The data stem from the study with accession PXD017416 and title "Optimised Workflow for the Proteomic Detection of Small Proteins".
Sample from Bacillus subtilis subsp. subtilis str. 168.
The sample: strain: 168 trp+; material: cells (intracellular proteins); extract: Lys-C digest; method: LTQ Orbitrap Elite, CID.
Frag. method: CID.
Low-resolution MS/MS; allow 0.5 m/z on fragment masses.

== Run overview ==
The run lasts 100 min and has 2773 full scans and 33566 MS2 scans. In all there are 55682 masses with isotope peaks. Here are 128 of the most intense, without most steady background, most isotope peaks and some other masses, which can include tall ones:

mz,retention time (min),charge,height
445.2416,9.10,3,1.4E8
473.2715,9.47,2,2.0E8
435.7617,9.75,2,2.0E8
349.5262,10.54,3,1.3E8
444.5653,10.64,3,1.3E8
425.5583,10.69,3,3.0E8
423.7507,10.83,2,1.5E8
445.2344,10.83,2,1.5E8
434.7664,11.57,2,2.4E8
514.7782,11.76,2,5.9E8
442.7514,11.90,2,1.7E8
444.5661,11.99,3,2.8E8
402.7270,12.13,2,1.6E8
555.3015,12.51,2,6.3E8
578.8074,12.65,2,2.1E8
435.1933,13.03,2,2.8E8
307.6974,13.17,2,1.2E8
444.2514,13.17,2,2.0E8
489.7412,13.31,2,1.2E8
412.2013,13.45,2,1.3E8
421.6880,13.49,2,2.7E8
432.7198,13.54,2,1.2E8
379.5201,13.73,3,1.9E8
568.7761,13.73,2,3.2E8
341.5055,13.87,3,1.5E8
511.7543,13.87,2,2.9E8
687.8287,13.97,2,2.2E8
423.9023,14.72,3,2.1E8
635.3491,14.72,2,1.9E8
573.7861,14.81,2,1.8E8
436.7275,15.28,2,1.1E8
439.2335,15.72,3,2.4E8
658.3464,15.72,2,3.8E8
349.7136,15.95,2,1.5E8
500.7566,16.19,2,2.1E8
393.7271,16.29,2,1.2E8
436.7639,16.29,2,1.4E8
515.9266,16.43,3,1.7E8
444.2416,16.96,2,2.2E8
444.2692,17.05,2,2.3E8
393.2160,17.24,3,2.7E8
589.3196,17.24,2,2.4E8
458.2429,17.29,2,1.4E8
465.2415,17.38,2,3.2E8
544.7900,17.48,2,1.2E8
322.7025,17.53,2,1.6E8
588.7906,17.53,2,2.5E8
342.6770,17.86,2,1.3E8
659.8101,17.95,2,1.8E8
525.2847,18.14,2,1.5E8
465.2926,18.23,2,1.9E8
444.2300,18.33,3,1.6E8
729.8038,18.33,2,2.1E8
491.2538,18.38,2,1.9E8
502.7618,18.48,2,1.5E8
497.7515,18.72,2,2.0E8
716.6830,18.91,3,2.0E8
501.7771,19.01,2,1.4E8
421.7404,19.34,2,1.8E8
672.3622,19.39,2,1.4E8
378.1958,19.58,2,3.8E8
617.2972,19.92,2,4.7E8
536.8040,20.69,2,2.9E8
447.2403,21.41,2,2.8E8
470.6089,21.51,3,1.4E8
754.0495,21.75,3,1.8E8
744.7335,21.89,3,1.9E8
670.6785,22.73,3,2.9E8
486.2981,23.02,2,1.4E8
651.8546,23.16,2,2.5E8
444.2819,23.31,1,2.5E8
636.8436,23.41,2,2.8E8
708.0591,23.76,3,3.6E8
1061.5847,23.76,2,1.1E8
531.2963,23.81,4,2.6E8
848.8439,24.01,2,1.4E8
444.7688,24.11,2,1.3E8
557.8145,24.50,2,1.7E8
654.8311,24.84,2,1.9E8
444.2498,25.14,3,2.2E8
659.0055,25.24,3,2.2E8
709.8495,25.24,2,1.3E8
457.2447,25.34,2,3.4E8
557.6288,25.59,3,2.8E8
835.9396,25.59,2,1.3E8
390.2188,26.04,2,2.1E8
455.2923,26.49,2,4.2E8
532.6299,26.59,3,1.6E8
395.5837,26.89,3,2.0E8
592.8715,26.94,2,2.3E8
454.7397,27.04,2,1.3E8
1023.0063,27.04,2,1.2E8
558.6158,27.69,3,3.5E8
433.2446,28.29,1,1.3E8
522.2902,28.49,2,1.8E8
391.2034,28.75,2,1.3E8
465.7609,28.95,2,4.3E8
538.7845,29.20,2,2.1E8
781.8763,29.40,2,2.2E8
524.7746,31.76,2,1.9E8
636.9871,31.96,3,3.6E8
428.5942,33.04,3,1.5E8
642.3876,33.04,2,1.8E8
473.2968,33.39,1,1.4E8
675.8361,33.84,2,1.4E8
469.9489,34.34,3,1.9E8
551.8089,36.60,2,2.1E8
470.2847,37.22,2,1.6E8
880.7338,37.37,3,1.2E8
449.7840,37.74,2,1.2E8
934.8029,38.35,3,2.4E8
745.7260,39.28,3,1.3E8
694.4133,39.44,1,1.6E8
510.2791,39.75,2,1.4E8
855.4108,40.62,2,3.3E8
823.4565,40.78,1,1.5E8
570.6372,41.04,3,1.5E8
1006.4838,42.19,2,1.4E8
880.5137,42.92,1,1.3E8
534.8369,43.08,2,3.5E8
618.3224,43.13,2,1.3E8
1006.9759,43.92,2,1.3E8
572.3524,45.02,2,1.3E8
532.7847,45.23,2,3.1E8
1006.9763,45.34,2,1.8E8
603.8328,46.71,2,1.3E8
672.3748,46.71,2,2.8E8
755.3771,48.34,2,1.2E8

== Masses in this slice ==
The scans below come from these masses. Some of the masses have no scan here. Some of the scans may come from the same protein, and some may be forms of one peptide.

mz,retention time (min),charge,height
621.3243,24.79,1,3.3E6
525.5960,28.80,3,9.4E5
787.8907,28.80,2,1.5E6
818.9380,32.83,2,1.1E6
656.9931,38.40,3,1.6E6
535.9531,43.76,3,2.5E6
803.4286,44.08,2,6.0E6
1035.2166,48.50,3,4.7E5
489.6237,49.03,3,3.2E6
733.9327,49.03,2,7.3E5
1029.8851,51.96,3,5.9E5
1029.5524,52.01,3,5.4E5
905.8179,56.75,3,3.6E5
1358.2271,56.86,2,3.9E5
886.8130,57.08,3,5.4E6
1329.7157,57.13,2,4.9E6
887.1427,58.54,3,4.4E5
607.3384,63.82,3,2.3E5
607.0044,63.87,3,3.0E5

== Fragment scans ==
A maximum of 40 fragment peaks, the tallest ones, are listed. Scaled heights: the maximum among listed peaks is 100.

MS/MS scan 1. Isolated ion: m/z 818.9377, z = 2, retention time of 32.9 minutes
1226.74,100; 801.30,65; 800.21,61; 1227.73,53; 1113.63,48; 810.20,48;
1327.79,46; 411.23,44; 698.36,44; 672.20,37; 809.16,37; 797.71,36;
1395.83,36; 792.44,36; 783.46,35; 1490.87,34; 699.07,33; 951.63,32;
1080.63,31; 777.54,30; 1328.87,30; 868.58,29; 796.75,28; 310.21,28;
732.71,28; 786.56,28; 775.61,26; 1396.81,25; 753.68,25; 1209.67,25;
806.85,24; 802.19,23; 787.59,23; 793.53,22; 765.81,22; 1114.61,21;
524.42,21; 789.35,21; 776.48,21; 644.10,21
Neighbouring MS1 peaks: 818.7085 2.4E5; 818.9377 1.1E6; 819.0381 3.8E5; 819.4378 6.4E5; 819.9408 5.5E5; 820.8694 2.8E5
Peptide matches:
  LQWEEGRTIITYK - 0.99
From: Uncharacterized protein YtmB (ytmB, O34365)
Fragment assignments: y2+ at 310.21 | y3+ or b3-NH3+ at 411.23 | y4+ at 524.42 | y11++ at 698.36 | y12-H2O++ at 753.68 | precursor-H2O++ at 810.20 | y8+ at 951.63 | y9+ at 1080.63 | b9+ at 1113.63 | b9+ M+1 at 1114.61 | y10+ at 1209.67 | b10+ at 1226.74 | b10+ M+1 at 1227.73 | b11+ at 1327.79 | b11+ M+1 at 1328.87 | y11+ at 1395.83 | y11+ M+1 at 1396.81 | b12+ at 1490.87

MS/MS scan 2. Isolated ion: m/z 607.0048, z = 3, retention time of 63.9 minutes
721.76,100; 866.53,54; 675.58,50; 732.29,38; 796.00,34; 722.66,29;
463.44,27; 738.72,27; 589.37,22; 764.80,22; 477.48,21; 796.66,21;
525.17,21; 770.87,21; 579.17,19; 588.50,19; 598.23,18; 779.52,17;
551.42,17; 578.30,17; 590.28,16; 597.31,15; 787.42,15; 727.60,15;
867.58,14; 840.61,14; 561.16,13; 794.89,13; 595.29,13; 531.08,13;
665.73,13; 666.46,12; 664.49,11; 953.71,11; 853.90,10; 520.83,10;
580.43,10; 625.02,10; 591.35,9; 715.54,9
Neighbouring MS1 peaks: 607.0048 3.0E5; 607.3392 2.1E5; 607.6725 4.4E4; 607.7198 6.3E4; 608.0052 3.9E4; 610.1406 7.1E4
Peptide matches:
  LDQLTRLLSDIEAFGK - 0.50
  IDQLTRLLSDIEAFGK - 0.50
From: Uncharacterized protein YaaR (yaaR, P37539)
Fragment assignments (top candidate): b8++ at 477.48 | b9++ at 520.83 | y5+ at 551.42 | y11++ at 625.02 | y6+ at 664.49 | y12++ at 675.58 | b6+ at 727.60 | y13++ at 732.29 | y7+ at 779.52 | y14++ at 796.00 | b7+ at 840.61 | y15++ at 853.90 | y8+ at 866.53 | y8+ M+1 at 867.58 | b8+ at 953.71

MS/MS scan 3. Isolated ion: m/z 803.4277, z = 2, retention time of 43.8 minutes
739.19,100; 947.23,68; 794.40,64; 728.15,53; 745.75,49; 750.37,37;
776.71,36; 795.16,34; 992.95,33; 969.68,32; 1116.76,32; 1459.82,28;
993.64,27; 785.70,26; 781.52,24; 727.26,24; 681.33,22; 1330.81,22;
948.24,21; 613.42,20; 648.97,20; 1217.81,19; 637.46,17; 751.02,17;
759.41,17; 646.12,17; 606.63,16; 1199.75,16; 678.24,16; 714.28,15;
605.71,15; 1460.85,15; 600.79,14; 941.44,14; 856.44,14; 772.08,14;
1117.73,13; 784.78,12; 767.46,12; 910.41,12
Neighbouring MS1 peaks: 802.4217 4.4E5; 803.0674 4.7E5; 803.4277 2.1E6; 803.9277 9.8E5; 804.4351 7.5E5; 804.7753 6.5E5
Peptide matches:
  EVRIDENIFTLEK - 0.99
From: Uncharacterized protein YtmB (ytmB, O34365)
Fragment assignments: b5+ at 613.42 | y5+ at 637.46 | y12++ at 739.19 | y6+ at 750.37 | precursor-H2O++ at 794.40 | b7+ at 856.44 | b8+ at 969.68 | y8+ at 993.64 | b9+ at 1116.76 | b9+ M+1 at 1117.73 | b10-H2O+ at 1199.75 | b10+ at 1217.81 | b11+ at 1330.81 | b12+ at 1459.82 | b12+ M+1 at 1460.85

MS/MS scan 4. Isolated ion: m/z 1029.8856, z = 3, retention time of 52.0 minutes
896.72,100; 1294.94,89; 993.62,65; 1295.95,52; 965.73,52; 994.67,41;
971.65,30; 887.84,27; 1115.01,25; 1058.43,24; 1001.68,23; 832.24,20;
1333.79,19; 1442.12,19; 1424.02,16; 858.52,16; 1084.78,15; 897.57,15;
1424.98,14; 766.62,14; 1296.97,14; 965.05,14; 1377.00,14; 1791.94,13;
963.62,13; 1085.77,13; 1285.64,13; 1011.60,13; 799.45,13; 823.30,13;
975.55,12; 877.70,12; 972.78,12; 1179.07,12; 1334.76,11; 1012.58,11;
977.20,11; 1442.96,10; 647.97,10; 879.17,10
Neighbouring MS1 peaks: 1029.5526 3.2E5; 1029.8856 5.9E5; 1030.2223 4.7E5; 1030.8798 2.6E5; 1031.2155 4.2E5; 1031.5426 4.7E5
Peptide matches:
  EDTHIRLQPEN(deam)PTMEPIILQNVSILGK via the M+1 peak - 0.60
  EDTHIRLQPENPTMEPIILQNVSILGK via the M+2 peak - 0.20
  EDTHIRLQ(deam)PENPTMEPIILQNVSILGK via the M+1 peak - 0.05
From: LexA repressor (lexA, P31080)
Fragment assignments (top candidate): y12++ at 647.97 | y8+ at 858.52 | b15++ at 896.72 | y9+ at 971.65 | y9+ M+1 at 972.78 | b8-H2O+ at 975.55 | b8+ at 993.62 | b8+ M+1 at 994.67 | b18++ at 1058.43 | y10+ at 1084.78 | y10+ M+1 at 1085.77 | b19++ at 1115.01 | b20++ at 1179.07 | b22++ at 1285.64 | y12+ at 1294.94 | y12+ M+1 at 1295.95 | b24-H2O++ at 1377.00 | y13+ at 1424.02 | y13+ M+1 at 1424.98

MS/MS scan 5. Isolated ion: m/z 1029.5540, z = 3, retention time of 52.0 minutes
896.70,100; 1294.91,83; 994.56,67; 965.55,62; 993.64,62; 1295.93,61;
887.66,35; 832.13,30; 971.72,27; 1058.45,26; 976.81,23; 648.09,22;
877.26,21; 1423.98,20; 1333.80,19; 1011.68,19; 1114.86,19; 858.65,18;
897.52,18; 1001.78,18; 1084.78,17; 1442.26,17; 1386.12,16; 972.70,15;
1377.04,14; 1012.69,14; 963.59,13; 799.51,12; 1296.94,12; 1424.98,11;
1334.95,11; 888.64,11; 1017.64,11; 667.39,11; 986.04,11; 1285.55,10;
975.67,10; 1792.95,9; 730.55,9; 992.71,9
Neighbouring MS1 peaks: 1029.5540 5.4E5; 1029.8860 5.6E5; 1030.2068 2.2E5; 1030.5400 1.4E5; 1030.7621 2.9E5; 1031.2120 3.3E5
Peptide matches:
  EDTHIRLQPENPTMEPIILQNVSILGK via the M+1 peak - 0.55
  EDTHIRLQPEN(deam)PTMEPIILQNVSILGK - 0.25
  EDTHIRLQ(deam)PENPTMEPIILQNVSILGK - 0.05
From: LexA repressor (lexA, P31080)
Fragment assignments (top candidate): y12++ at 648.09 | b11++ at 667.39 | y7+ at 730.55 | b14++ at 832.13 | y8+ at 858.65 | y16++ at 877.26 | b15-H2O++ at 887.66 | b15++ at 896.70 | y9+ at 971.72 | y9+ M+1 at 972.70 | b8-H2O+ at 975.67 | b17-H2O++ at 992.71 | b8+ at 993.64 | b17++ at 1001.78 | b18++ at 1058.45 | y10+ at 1084.78 | b19++ at 1114.86 | b22++ at 1285.55 | y12+ at 1294.91 | y12+ M+1 at 1295.93 | b11+ at 1333.80 | b11+ M+1 at 1334.95 | y13+ at 1423.98 | y13+ M+1 at 1424.98 | b25++ at 1442.26

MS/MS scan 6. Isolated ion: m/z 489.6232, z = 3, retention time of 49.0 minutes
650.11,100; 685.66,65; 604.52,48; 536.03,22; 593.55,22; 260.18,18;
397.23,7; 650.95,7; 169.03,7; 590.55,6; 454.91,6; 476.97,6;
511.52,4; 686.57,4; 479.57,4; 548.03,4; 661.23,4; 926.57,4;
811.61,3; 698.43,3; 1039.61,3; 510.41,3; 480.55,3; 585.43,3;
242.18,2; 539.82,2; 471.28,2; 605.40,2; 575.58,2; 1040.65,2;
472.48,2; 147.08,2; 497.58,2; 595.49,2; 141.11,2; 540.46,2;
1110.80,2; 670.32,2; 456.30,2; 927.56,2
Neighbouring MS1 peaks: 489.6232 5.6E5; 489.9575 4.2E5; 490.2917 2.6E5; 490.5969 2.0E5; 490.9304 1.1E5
Peptide matches:
  PAIDLLERIGEIK - 0.99
From: Uncharacterized protein YaaR (yaaR, P37539)
Fragment assignments: y1+ at 147.08 | b2+ at 169.03 | y2-H2O+ at 242.18 | y2+ at 260.18 | b4+ at 397.23 | b8++ at 454.91 | y8++ at 479.57 | b5+ at 510.41 | b9++ at 511.52 | y9++ at 536.03 | b10++ at 539.82 | y10++ at 593.55 | b11++ at 604.52 | y11++ at 650.11 | y12++ at 685.66 | y6-NH3+ at 698.43

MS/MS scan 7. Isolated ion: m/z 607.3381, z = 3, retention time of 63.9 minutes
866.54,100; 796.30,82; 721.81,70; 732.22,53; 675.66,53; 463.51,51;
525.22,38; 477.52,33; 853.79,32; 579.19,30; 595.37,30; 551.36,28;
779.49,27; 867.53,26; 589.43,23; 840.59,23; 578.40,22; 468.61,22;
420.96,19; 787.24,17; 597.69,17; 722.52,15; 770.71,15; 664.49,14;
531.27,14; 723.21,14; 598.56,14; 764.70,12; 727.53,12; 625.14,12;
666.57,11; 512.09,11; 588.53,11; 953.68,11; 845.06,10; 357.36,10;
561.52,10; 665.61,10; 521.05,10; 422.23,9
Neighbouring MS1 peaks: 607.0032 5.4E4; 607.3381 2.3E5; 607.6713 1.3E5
Peptide matches:
  LDQLTRLLSDIEAFGK via the M+1 peak - 0.50
  IDQLTRLLSDIEAFGK via the M+1 peak - 0.50
From: Uncharacterized protein YaaR (yaaR, P37539)
Fragment assignments (top candidate): b3+ at 357.36 | b7++ at 420.96 | y4+ at 422.23 | b8-H2O++ at 468.61 | b8++ at 477.52 | b9-H2O++ at 512.09 | b9++ at 521.05 | y5+ at 551.36 | b10++ at 578.40 | y11++ at 625.14 | y6+ at 664.49 | y12-H2O++ at 666.57 | y12++ at 675.66 | b6+ at 727.53 | y13++ at 732.22 | y7+ at 779.49 | y14++ at 796.30 | b7+ at 840.59 | y15++ at 853.79 | y8+ at 866.54 | y8+ M+1 at 867.53 | b8+ at 953.68

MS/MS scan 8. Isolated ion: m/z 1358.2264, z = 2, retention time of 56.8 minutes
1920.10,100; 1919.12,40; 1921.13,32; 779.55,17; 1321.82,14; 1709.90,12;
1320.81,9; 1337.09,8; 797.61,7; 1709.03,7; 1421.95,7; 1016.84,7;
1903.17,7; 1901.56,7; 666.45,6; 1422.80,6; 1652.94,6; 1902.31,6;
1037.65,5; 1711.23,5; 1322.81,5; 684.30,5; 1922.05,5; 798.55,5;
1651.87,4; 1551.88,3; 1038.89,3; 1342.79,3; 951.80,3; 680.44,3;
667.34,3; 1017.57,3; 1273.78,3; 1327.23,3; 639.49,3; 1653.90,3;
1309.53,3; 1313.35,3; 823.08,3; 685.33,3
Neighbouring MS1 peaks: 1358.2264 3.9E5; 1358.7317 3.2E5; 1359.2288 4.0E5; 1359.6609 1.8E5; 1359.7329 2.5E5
Peptide matches:
  AIADVTIIPIGTETPSVSAYVAD(cam)VQK - 0.35
From: UPF0045 protein YqgV (yqgV, P54499), if the peptide is right
Fragment assignments: b7-H2O+ at 666.45 | b7-H2O+ M+1 at 667.34 | b8-H2O+ at 779.55 | b8+ at 797.61 | b8+ M+1 at 798.55 | y19++ at 1016.84 | y9+ at 1037.65 | y12+ at 1320.81 | y13+ at 1421.95 | y13+ M+1 at 1422.80 | y15+ at 1651.87 | y16+ at 1709.03 | y18+ at 1919.12

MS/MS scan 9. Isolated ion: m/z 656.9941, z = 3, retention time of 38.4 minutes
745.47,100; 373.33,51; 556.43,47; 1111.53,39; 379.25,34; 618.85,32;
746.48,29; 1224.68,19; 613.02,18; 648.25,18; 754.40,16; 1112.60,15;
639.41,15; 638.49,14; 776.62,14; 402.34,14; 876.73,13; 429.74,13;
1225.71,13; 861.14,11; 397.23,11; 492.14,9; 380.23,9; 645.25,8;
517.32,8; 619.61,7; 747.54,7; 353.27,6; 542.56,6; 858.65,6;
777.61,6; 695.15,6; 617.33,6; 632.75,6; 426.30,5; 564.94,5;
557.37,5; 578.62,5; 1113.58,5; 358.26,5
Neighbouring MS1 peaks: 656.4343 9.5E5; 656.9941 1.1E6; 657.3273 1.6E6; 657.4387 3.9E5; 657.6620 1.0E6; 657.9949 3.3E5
Peptide matches:
  DGYRVYPMEIPMDVRK - 0.99
From: Uncharacterized protein YtmB (ytmB, O34365)
Fragment assignments: y6++ at 373.33 | y3+ at 402.34 | b7++ at 426.30 | y7++ at 429.74 | b4+ or b8++ at 492.14 | y4+ at 517.32 | b9++ at 556.43 | b10++ at 613.02 | y15+++ at 618.85 | y5+ at 648.25 | y6+ at 745.47 | y6+ M+1 at 746.48 | b6+ at 754.40 | y7+ at 858.65 | b9+ at 1111.53 | b9+ M+1 at 1112.60 | b10+ at 1224.68 | b10+ M+1 at 1225.71

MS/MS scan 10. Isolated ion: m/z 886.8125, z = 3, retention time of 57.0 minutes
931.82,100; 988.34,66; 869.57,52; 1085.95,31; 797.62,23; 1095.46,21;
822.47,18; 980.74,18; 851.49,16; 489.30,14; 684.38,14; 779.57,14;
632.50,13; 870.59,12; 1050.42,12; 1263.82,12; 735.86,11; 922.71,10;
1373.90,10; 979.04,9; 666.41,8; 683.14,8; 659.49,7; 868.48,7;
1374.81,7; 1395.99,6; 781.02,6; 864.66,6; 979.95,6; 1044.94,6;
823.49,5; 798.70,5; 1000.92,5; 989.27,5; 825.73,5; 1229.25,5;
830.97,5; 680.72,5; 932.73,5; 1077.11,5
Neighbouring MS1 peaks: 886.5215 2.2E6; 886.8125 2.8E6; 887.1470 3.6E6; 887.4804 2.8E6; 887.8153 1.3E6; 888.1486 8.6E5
Peptide matches:
  AIADVTIIPIGTETPSVSAYVADVQK - 0.90
From: UPF0045 protein YqgV (yqgV, P54499)
Fragment assignments: y4+ at 489.30 | y12++ at 632.50 | y6+ at 659.49 | b7-H2O+ at 666.41 | y13++ at 683.14 | b7+ at 684.38 | b8-H2O+ at 779.57 | b8+ at 797.62 | b8+ M+1 at 798.70 | y7+ at 822.47 | y7+ M+1 at 823.49 | y18-H2O++ at 922.71 | y18++ at 931.82 | y19-H2O++ at 979.04 | y9+ at 980.74 | y19++ at 988.34 | b20++ at 1000.92 | y20++ at 1044.94 | b21++ at 1050.42 | b22++ at 1085.95 | y21++ at 1095.46 | y12+ at 1263.82 | b14+ at 1395.99

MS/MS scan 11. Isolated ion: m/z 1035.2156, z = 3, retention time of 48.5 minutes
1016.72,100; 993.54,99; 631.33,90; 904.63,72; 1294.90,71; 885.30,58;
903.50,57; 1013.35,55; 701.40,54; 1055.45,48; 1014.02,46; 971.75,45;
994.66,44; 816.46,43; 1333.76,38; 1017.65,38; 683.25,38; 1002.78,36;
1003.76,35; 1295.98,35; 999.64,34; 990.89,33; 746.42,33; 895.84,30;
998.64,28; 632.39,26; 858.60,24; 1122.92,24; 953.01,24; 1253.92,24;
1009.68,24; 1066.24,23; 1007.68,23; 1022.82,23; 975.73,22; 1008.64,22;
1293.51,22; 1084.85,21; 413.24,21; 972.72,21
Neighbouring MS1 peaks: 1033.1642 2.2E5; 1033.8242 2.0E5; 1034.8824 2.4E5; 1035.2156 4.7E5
Peptide matches:
  EDTHIRLQPENPTM(ox)EPIILQNVSILGK via the M+2 peak - 0.85
From: LexA repressor (lexA, P31080)
Fragment assignments: y4-NH3+ at 413.24 | y8+ at 858.60 | y16++ at 885.30 | b15-H2O++ or b15-NH3++ at 895.84 | b15++ at 904.63 | b16++ at 953.01 | y9+ at 971.75 | y9+ M+1 at 972.72 | b8+ at 993.54 | b8+ M+1 at 994.66 | b17++ at 1009.68 | y19++ at 1055.45 | b18++ at 1066.24 | y10+ at 1084.85 | b19++ at 1122.92 | y22++ at 1253.92 | b22++ at 1293.51 | y12+ at 1294.90 | y12+ M+1 at 1295.98 | b11+ at 1333.76

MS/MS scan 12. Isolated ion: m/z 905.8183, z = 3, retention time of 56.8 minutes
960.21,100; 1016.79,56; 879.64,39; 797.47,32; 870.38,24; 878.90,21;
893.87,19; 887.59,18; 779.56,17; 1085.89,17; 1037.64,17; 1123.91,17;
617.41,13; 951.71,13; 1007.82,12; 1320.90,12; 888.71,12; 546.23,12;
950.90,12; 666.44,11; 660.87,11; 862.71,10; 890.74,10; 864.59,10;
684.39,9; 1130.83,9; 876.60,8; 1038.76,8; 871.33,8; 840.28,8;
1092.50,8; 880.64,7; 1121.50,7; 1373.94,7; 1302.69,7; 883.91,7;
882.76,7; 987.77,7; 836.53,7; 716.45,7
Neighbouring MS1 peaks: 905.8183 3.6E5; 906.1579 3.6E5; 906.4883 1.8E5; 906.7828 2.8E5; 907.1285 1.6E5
Peptide matches:
  AIADVTIIPIGTETPSVSAYVAD(cam)VQK - 0.35
From: UPF0045 protein YqgV (yqgV, P54499), if the peptide is right
Fragment assignments: y4+ at 546.23 | y5+ at 617.41 | y12++ at 660.87 | b7-H2O+ at 666.44 | b7+ at 684.39 | y6+ at 716.45 | b8-H2O+ at 779.56 | b8+ at 797.47 | b17++ at 840.28 | b9-H2O+ at 876.60 | y7+ at 879.64 | y7+ M+1 at 880.64 | b18++ at 883.91 | y18++ at 960.21 | b10+ or y19-H2O++ at 1007.82 | y19++ at 1016.79 | y9+ at 1037.64 | y9+ M+1 at 1038.76 | b22++ at 1085.89 | y21++ at 1123.91 | y12-H2O+ at 1302.69 | y12+ at 1320.90

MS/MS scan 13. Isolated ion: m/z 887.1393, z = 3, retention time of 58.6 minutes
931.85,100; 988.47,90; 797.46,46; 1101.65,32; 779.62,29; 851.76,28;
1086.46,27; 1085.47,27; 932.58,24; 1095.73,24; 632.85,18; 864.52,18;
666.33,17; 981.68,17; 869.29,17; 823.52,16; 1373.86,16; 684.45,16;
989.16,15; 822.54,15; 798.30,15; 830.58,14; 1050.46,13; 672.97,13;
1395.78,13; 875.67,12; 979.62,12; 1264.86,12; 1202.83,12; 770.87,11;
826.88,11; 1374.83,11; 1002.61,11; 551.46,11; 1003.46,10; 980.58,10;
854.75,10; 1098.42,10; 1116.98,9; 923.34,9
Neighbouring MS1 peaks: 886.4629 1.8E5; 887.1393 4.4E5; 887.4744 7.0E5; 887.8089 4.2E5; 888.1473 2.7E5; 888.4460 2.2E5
Compared with scan 10, the neutral mass is about 0.98 Da heavier. Recurring here: scan 10's b7+, b8+, b14+, y12++, y18++, y19++ and y21++.
Peptide matches:
  AIADVTIIPIGTETPSVSAYVADVQ(deam)K - 0.70
From: UPF0045 protein YqgV (yqgV, P54499), if the peptide is right
Fragment assignments: y12++ at 632.85 | b7-H2O+ at 666.33 | b7+ at 684.45 | b8+ at 797.46 | b8+ M+1 at 798.30 | y7+ at 823.52 | y16++ at 826.88 | y18++ at 931.85 | a10+ or y19-H2O++ at 979.62 | y9+ at 981.68 | y19++ at 988.47 | y21++ at 1095.73 | y23++ at 1202.83 | b14+ at 1395.78

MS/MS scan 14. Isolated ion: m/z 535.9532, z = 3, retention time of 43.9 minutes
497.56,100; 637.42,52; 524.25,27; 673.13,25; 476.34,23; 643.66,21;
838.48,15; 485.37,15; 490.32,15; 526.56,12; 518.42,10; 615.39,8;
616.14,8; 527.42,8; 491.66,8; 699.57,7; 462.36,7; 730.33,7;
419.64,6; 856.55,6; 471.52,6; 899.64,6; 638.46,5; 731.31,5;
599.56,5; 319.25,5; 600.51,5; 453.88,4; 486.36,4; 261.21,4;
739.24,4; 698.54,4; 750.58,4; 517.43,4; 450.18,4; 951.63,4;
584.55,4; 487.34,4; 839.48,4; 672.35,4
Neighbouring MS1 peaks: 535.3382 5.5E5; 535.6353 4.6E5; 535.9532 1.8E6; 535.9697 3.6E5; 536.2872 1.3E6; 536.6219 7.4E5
The same neutral mass as scan 3, at another charge and at about the same time. Recurring here: scan 3's b7+, y5+, y6+ and y12++.
Peptide matches:
  EVRIDENIFTLEK - 0.99
From: Uncharacterized protein YtmB (ytmB, O34365)
Fragment assignments: y5++ at 319.25 | b8-H2O++ at 476.34 | b8++ at 485.37 | y4+ at 490.32 | y8++ at 497.56 | y5+ at 637.42 | y5+ M+1 at 638.46 | y12++ at 739.24 | y6+ at 750.58 | b7-H2O+ at 838.48 | b7+ at 856.55 | b8-H2O+ at 951.63

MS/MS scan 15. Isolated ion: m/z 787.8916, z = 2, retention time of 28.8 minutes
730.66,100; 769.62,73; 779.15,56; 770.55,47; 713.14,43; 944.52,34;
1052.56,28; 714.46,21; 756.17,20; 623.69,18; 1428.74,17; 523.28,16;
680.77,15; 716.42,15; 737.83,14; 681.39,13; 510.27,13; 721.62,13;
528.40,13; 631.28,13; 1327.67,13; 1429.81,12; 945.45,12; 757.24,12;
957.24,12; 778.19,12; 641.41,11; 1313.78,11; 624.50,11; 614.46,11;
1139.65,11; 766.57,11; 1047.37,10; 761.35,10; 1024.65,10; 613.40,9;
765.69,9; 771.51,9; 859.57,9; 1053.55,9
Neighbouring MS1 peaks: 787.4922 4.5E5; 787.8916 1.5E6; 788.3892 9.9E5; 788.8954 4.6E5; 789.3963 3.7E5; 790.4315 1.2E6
Peptide matches:
  DLTRDDLDQQIDK - 0.90
From: Uncharacterized lipoprotein YkyA (ykyA, P21884)
Fragment assignments: y5-H2O+ at 613.40 | y5-NH3+ or y10-H2O++ at 614.46 | y10++ at 623.69 | y5+ at 631.28 | b6+ at 716.42 | y12++ at 730.66 | precursor-H2O++ at 779.15 | y7+ at 859.57 | b8+ at 944.52 | b8+ M+1 at 945.45 | b11+ at 1313.78 | b12+ at 1428.74 | b12+ M+1 at 1429.81

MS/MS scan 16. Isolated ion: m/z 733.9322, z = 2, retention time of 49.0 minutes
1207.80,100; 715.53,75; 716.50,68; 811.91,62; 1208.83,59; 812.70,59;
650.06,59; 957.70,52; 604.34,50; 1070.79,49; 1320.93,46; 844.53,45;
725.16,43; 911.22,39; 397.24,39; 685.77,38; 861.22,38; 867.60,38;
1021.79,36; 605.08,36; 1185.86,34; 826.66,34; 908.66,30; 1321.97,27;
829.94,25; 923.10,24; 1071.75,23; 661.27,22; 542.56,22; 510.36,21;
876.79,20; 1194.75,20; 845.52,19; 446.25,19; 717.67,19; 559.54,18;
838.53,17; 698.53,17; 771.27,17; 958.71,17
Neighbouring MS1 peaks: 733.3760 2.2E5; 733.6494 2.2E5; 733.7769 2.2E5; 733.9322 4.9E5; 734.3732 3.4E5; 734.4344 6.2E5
The same neutral mass as scan 6, in a different charge state and at about the same time. The peaks in common include scan 6's b4+, b5+, y11++ and y12++.
Peptide matches:
  PAIDLLERIGEIK - 0.99
From: Uncharacterized protein YaaR (yaaR, P37539)
Fragment assignments: b4+ at 397.24 | y4+ at 446.25 | b5+ at 510.36 | y5+ at 559.54 | y11++ at 650.06 | b12++ at 661.27 | y12++ at 685.77 | y6-NH3+ at 698.53 | y6+ at 715.53 | precursor-H2O++ at 725.16 | y7+ at 844.53 | y7+ M+1 at 845.52 | b8+ at 908.66 | y8+ at 957.70 | y8+ M+1 at 958.71 | b9+ at 1021.79 | y9+ at 1070.79 | y9+ M+1 at 1071.75 | y10+ at 1185.86 | b11+ at 1207.80 | b11+ M+1 at 1208.83 | b12+ at 1320.93 | b12+ M+1 at 1321.97

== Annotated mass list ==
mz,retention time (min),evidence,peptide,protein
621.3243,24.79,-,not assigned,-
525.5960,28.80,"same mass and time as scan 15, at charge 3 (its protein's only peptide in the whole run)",DLTRDDLDQQIDK,ykyA (rests on one peptide)
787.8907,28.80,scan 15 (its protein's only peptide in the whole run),DLTRDDLDQQIDK,ykyA (rests on one peptide)
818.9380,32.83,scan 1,LQWEEGRTIITYK,ytmB
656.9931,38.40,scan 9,DGYRVYPMEIPMDVRK,ytmB
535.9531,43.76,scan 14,EVRIDENIFTLEK,ytmB
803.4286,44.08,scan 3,EVRIDENIFTLEK,ytmB
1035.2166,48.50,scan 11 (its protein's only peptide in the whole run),EDTHIRLQPENPTM(ox)EPIILQNVSILGK via the M+2 peak,lexA (rests on one peptide)
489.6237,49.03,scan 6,PAIDLLERIGEIK,yaaR
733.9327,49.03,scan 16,PAIDLLERIGEIK,yaaR
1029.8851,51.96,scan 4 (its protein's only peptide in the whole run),EDTHIRLQPEN(deam)PTMEPIILQNVSILGK via the M+1 peak (uncertain),lexA (rests on one peptide)
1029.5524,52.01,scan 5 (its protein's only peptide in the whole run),EDTHIRLQPENPTMEPIILQNVSILGK via the M+1 peak (uncertain),lexA (rests on one peptide)
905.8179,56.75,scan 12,AIADVTIIPIGTETPSVSAYVAD(cam)VQK (only a guess),"yqgV, if the peptide is right"
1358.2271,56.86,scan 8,AIADVTIIPIGTETPSVSAYVAD(cam)VQK (only a guess),"yqgV, if the peptide is right"
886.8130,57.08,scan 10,AIADVTIIPIGTETPSVSAYVADVQK,yqgV
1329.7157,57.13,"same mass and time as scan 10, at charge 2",AIADVTIIPIGTETPSVSAYVADVQK,yqgV
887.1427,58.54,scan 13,AIADVTIIPIGTETPSVSAYVADVQ(deam)K (uncertain),"yqgV, if the peptide is right"
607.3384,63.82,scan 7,LDQLTRLLSDIEAFGK via the M+1 peak (I or L uncertain),yaaR
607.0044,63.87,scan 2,LDQLTRLLSDIEAFGK (I or L uncertain),yaaR

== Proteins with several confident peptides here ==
- Scans 1, 3, 9 and 14: 3 peptides of Uncharacterized protein YtmB (ytmB, O34365). These scans cover residues 17-45 and 60-72 of its 80 residues.
- Scans 2, 6, 7 and 16: 2 peptides of Uncharacterized protein YaaR (yaaR, P37539). These scans cover residues 41-56 and 126-138 of its 146 residues.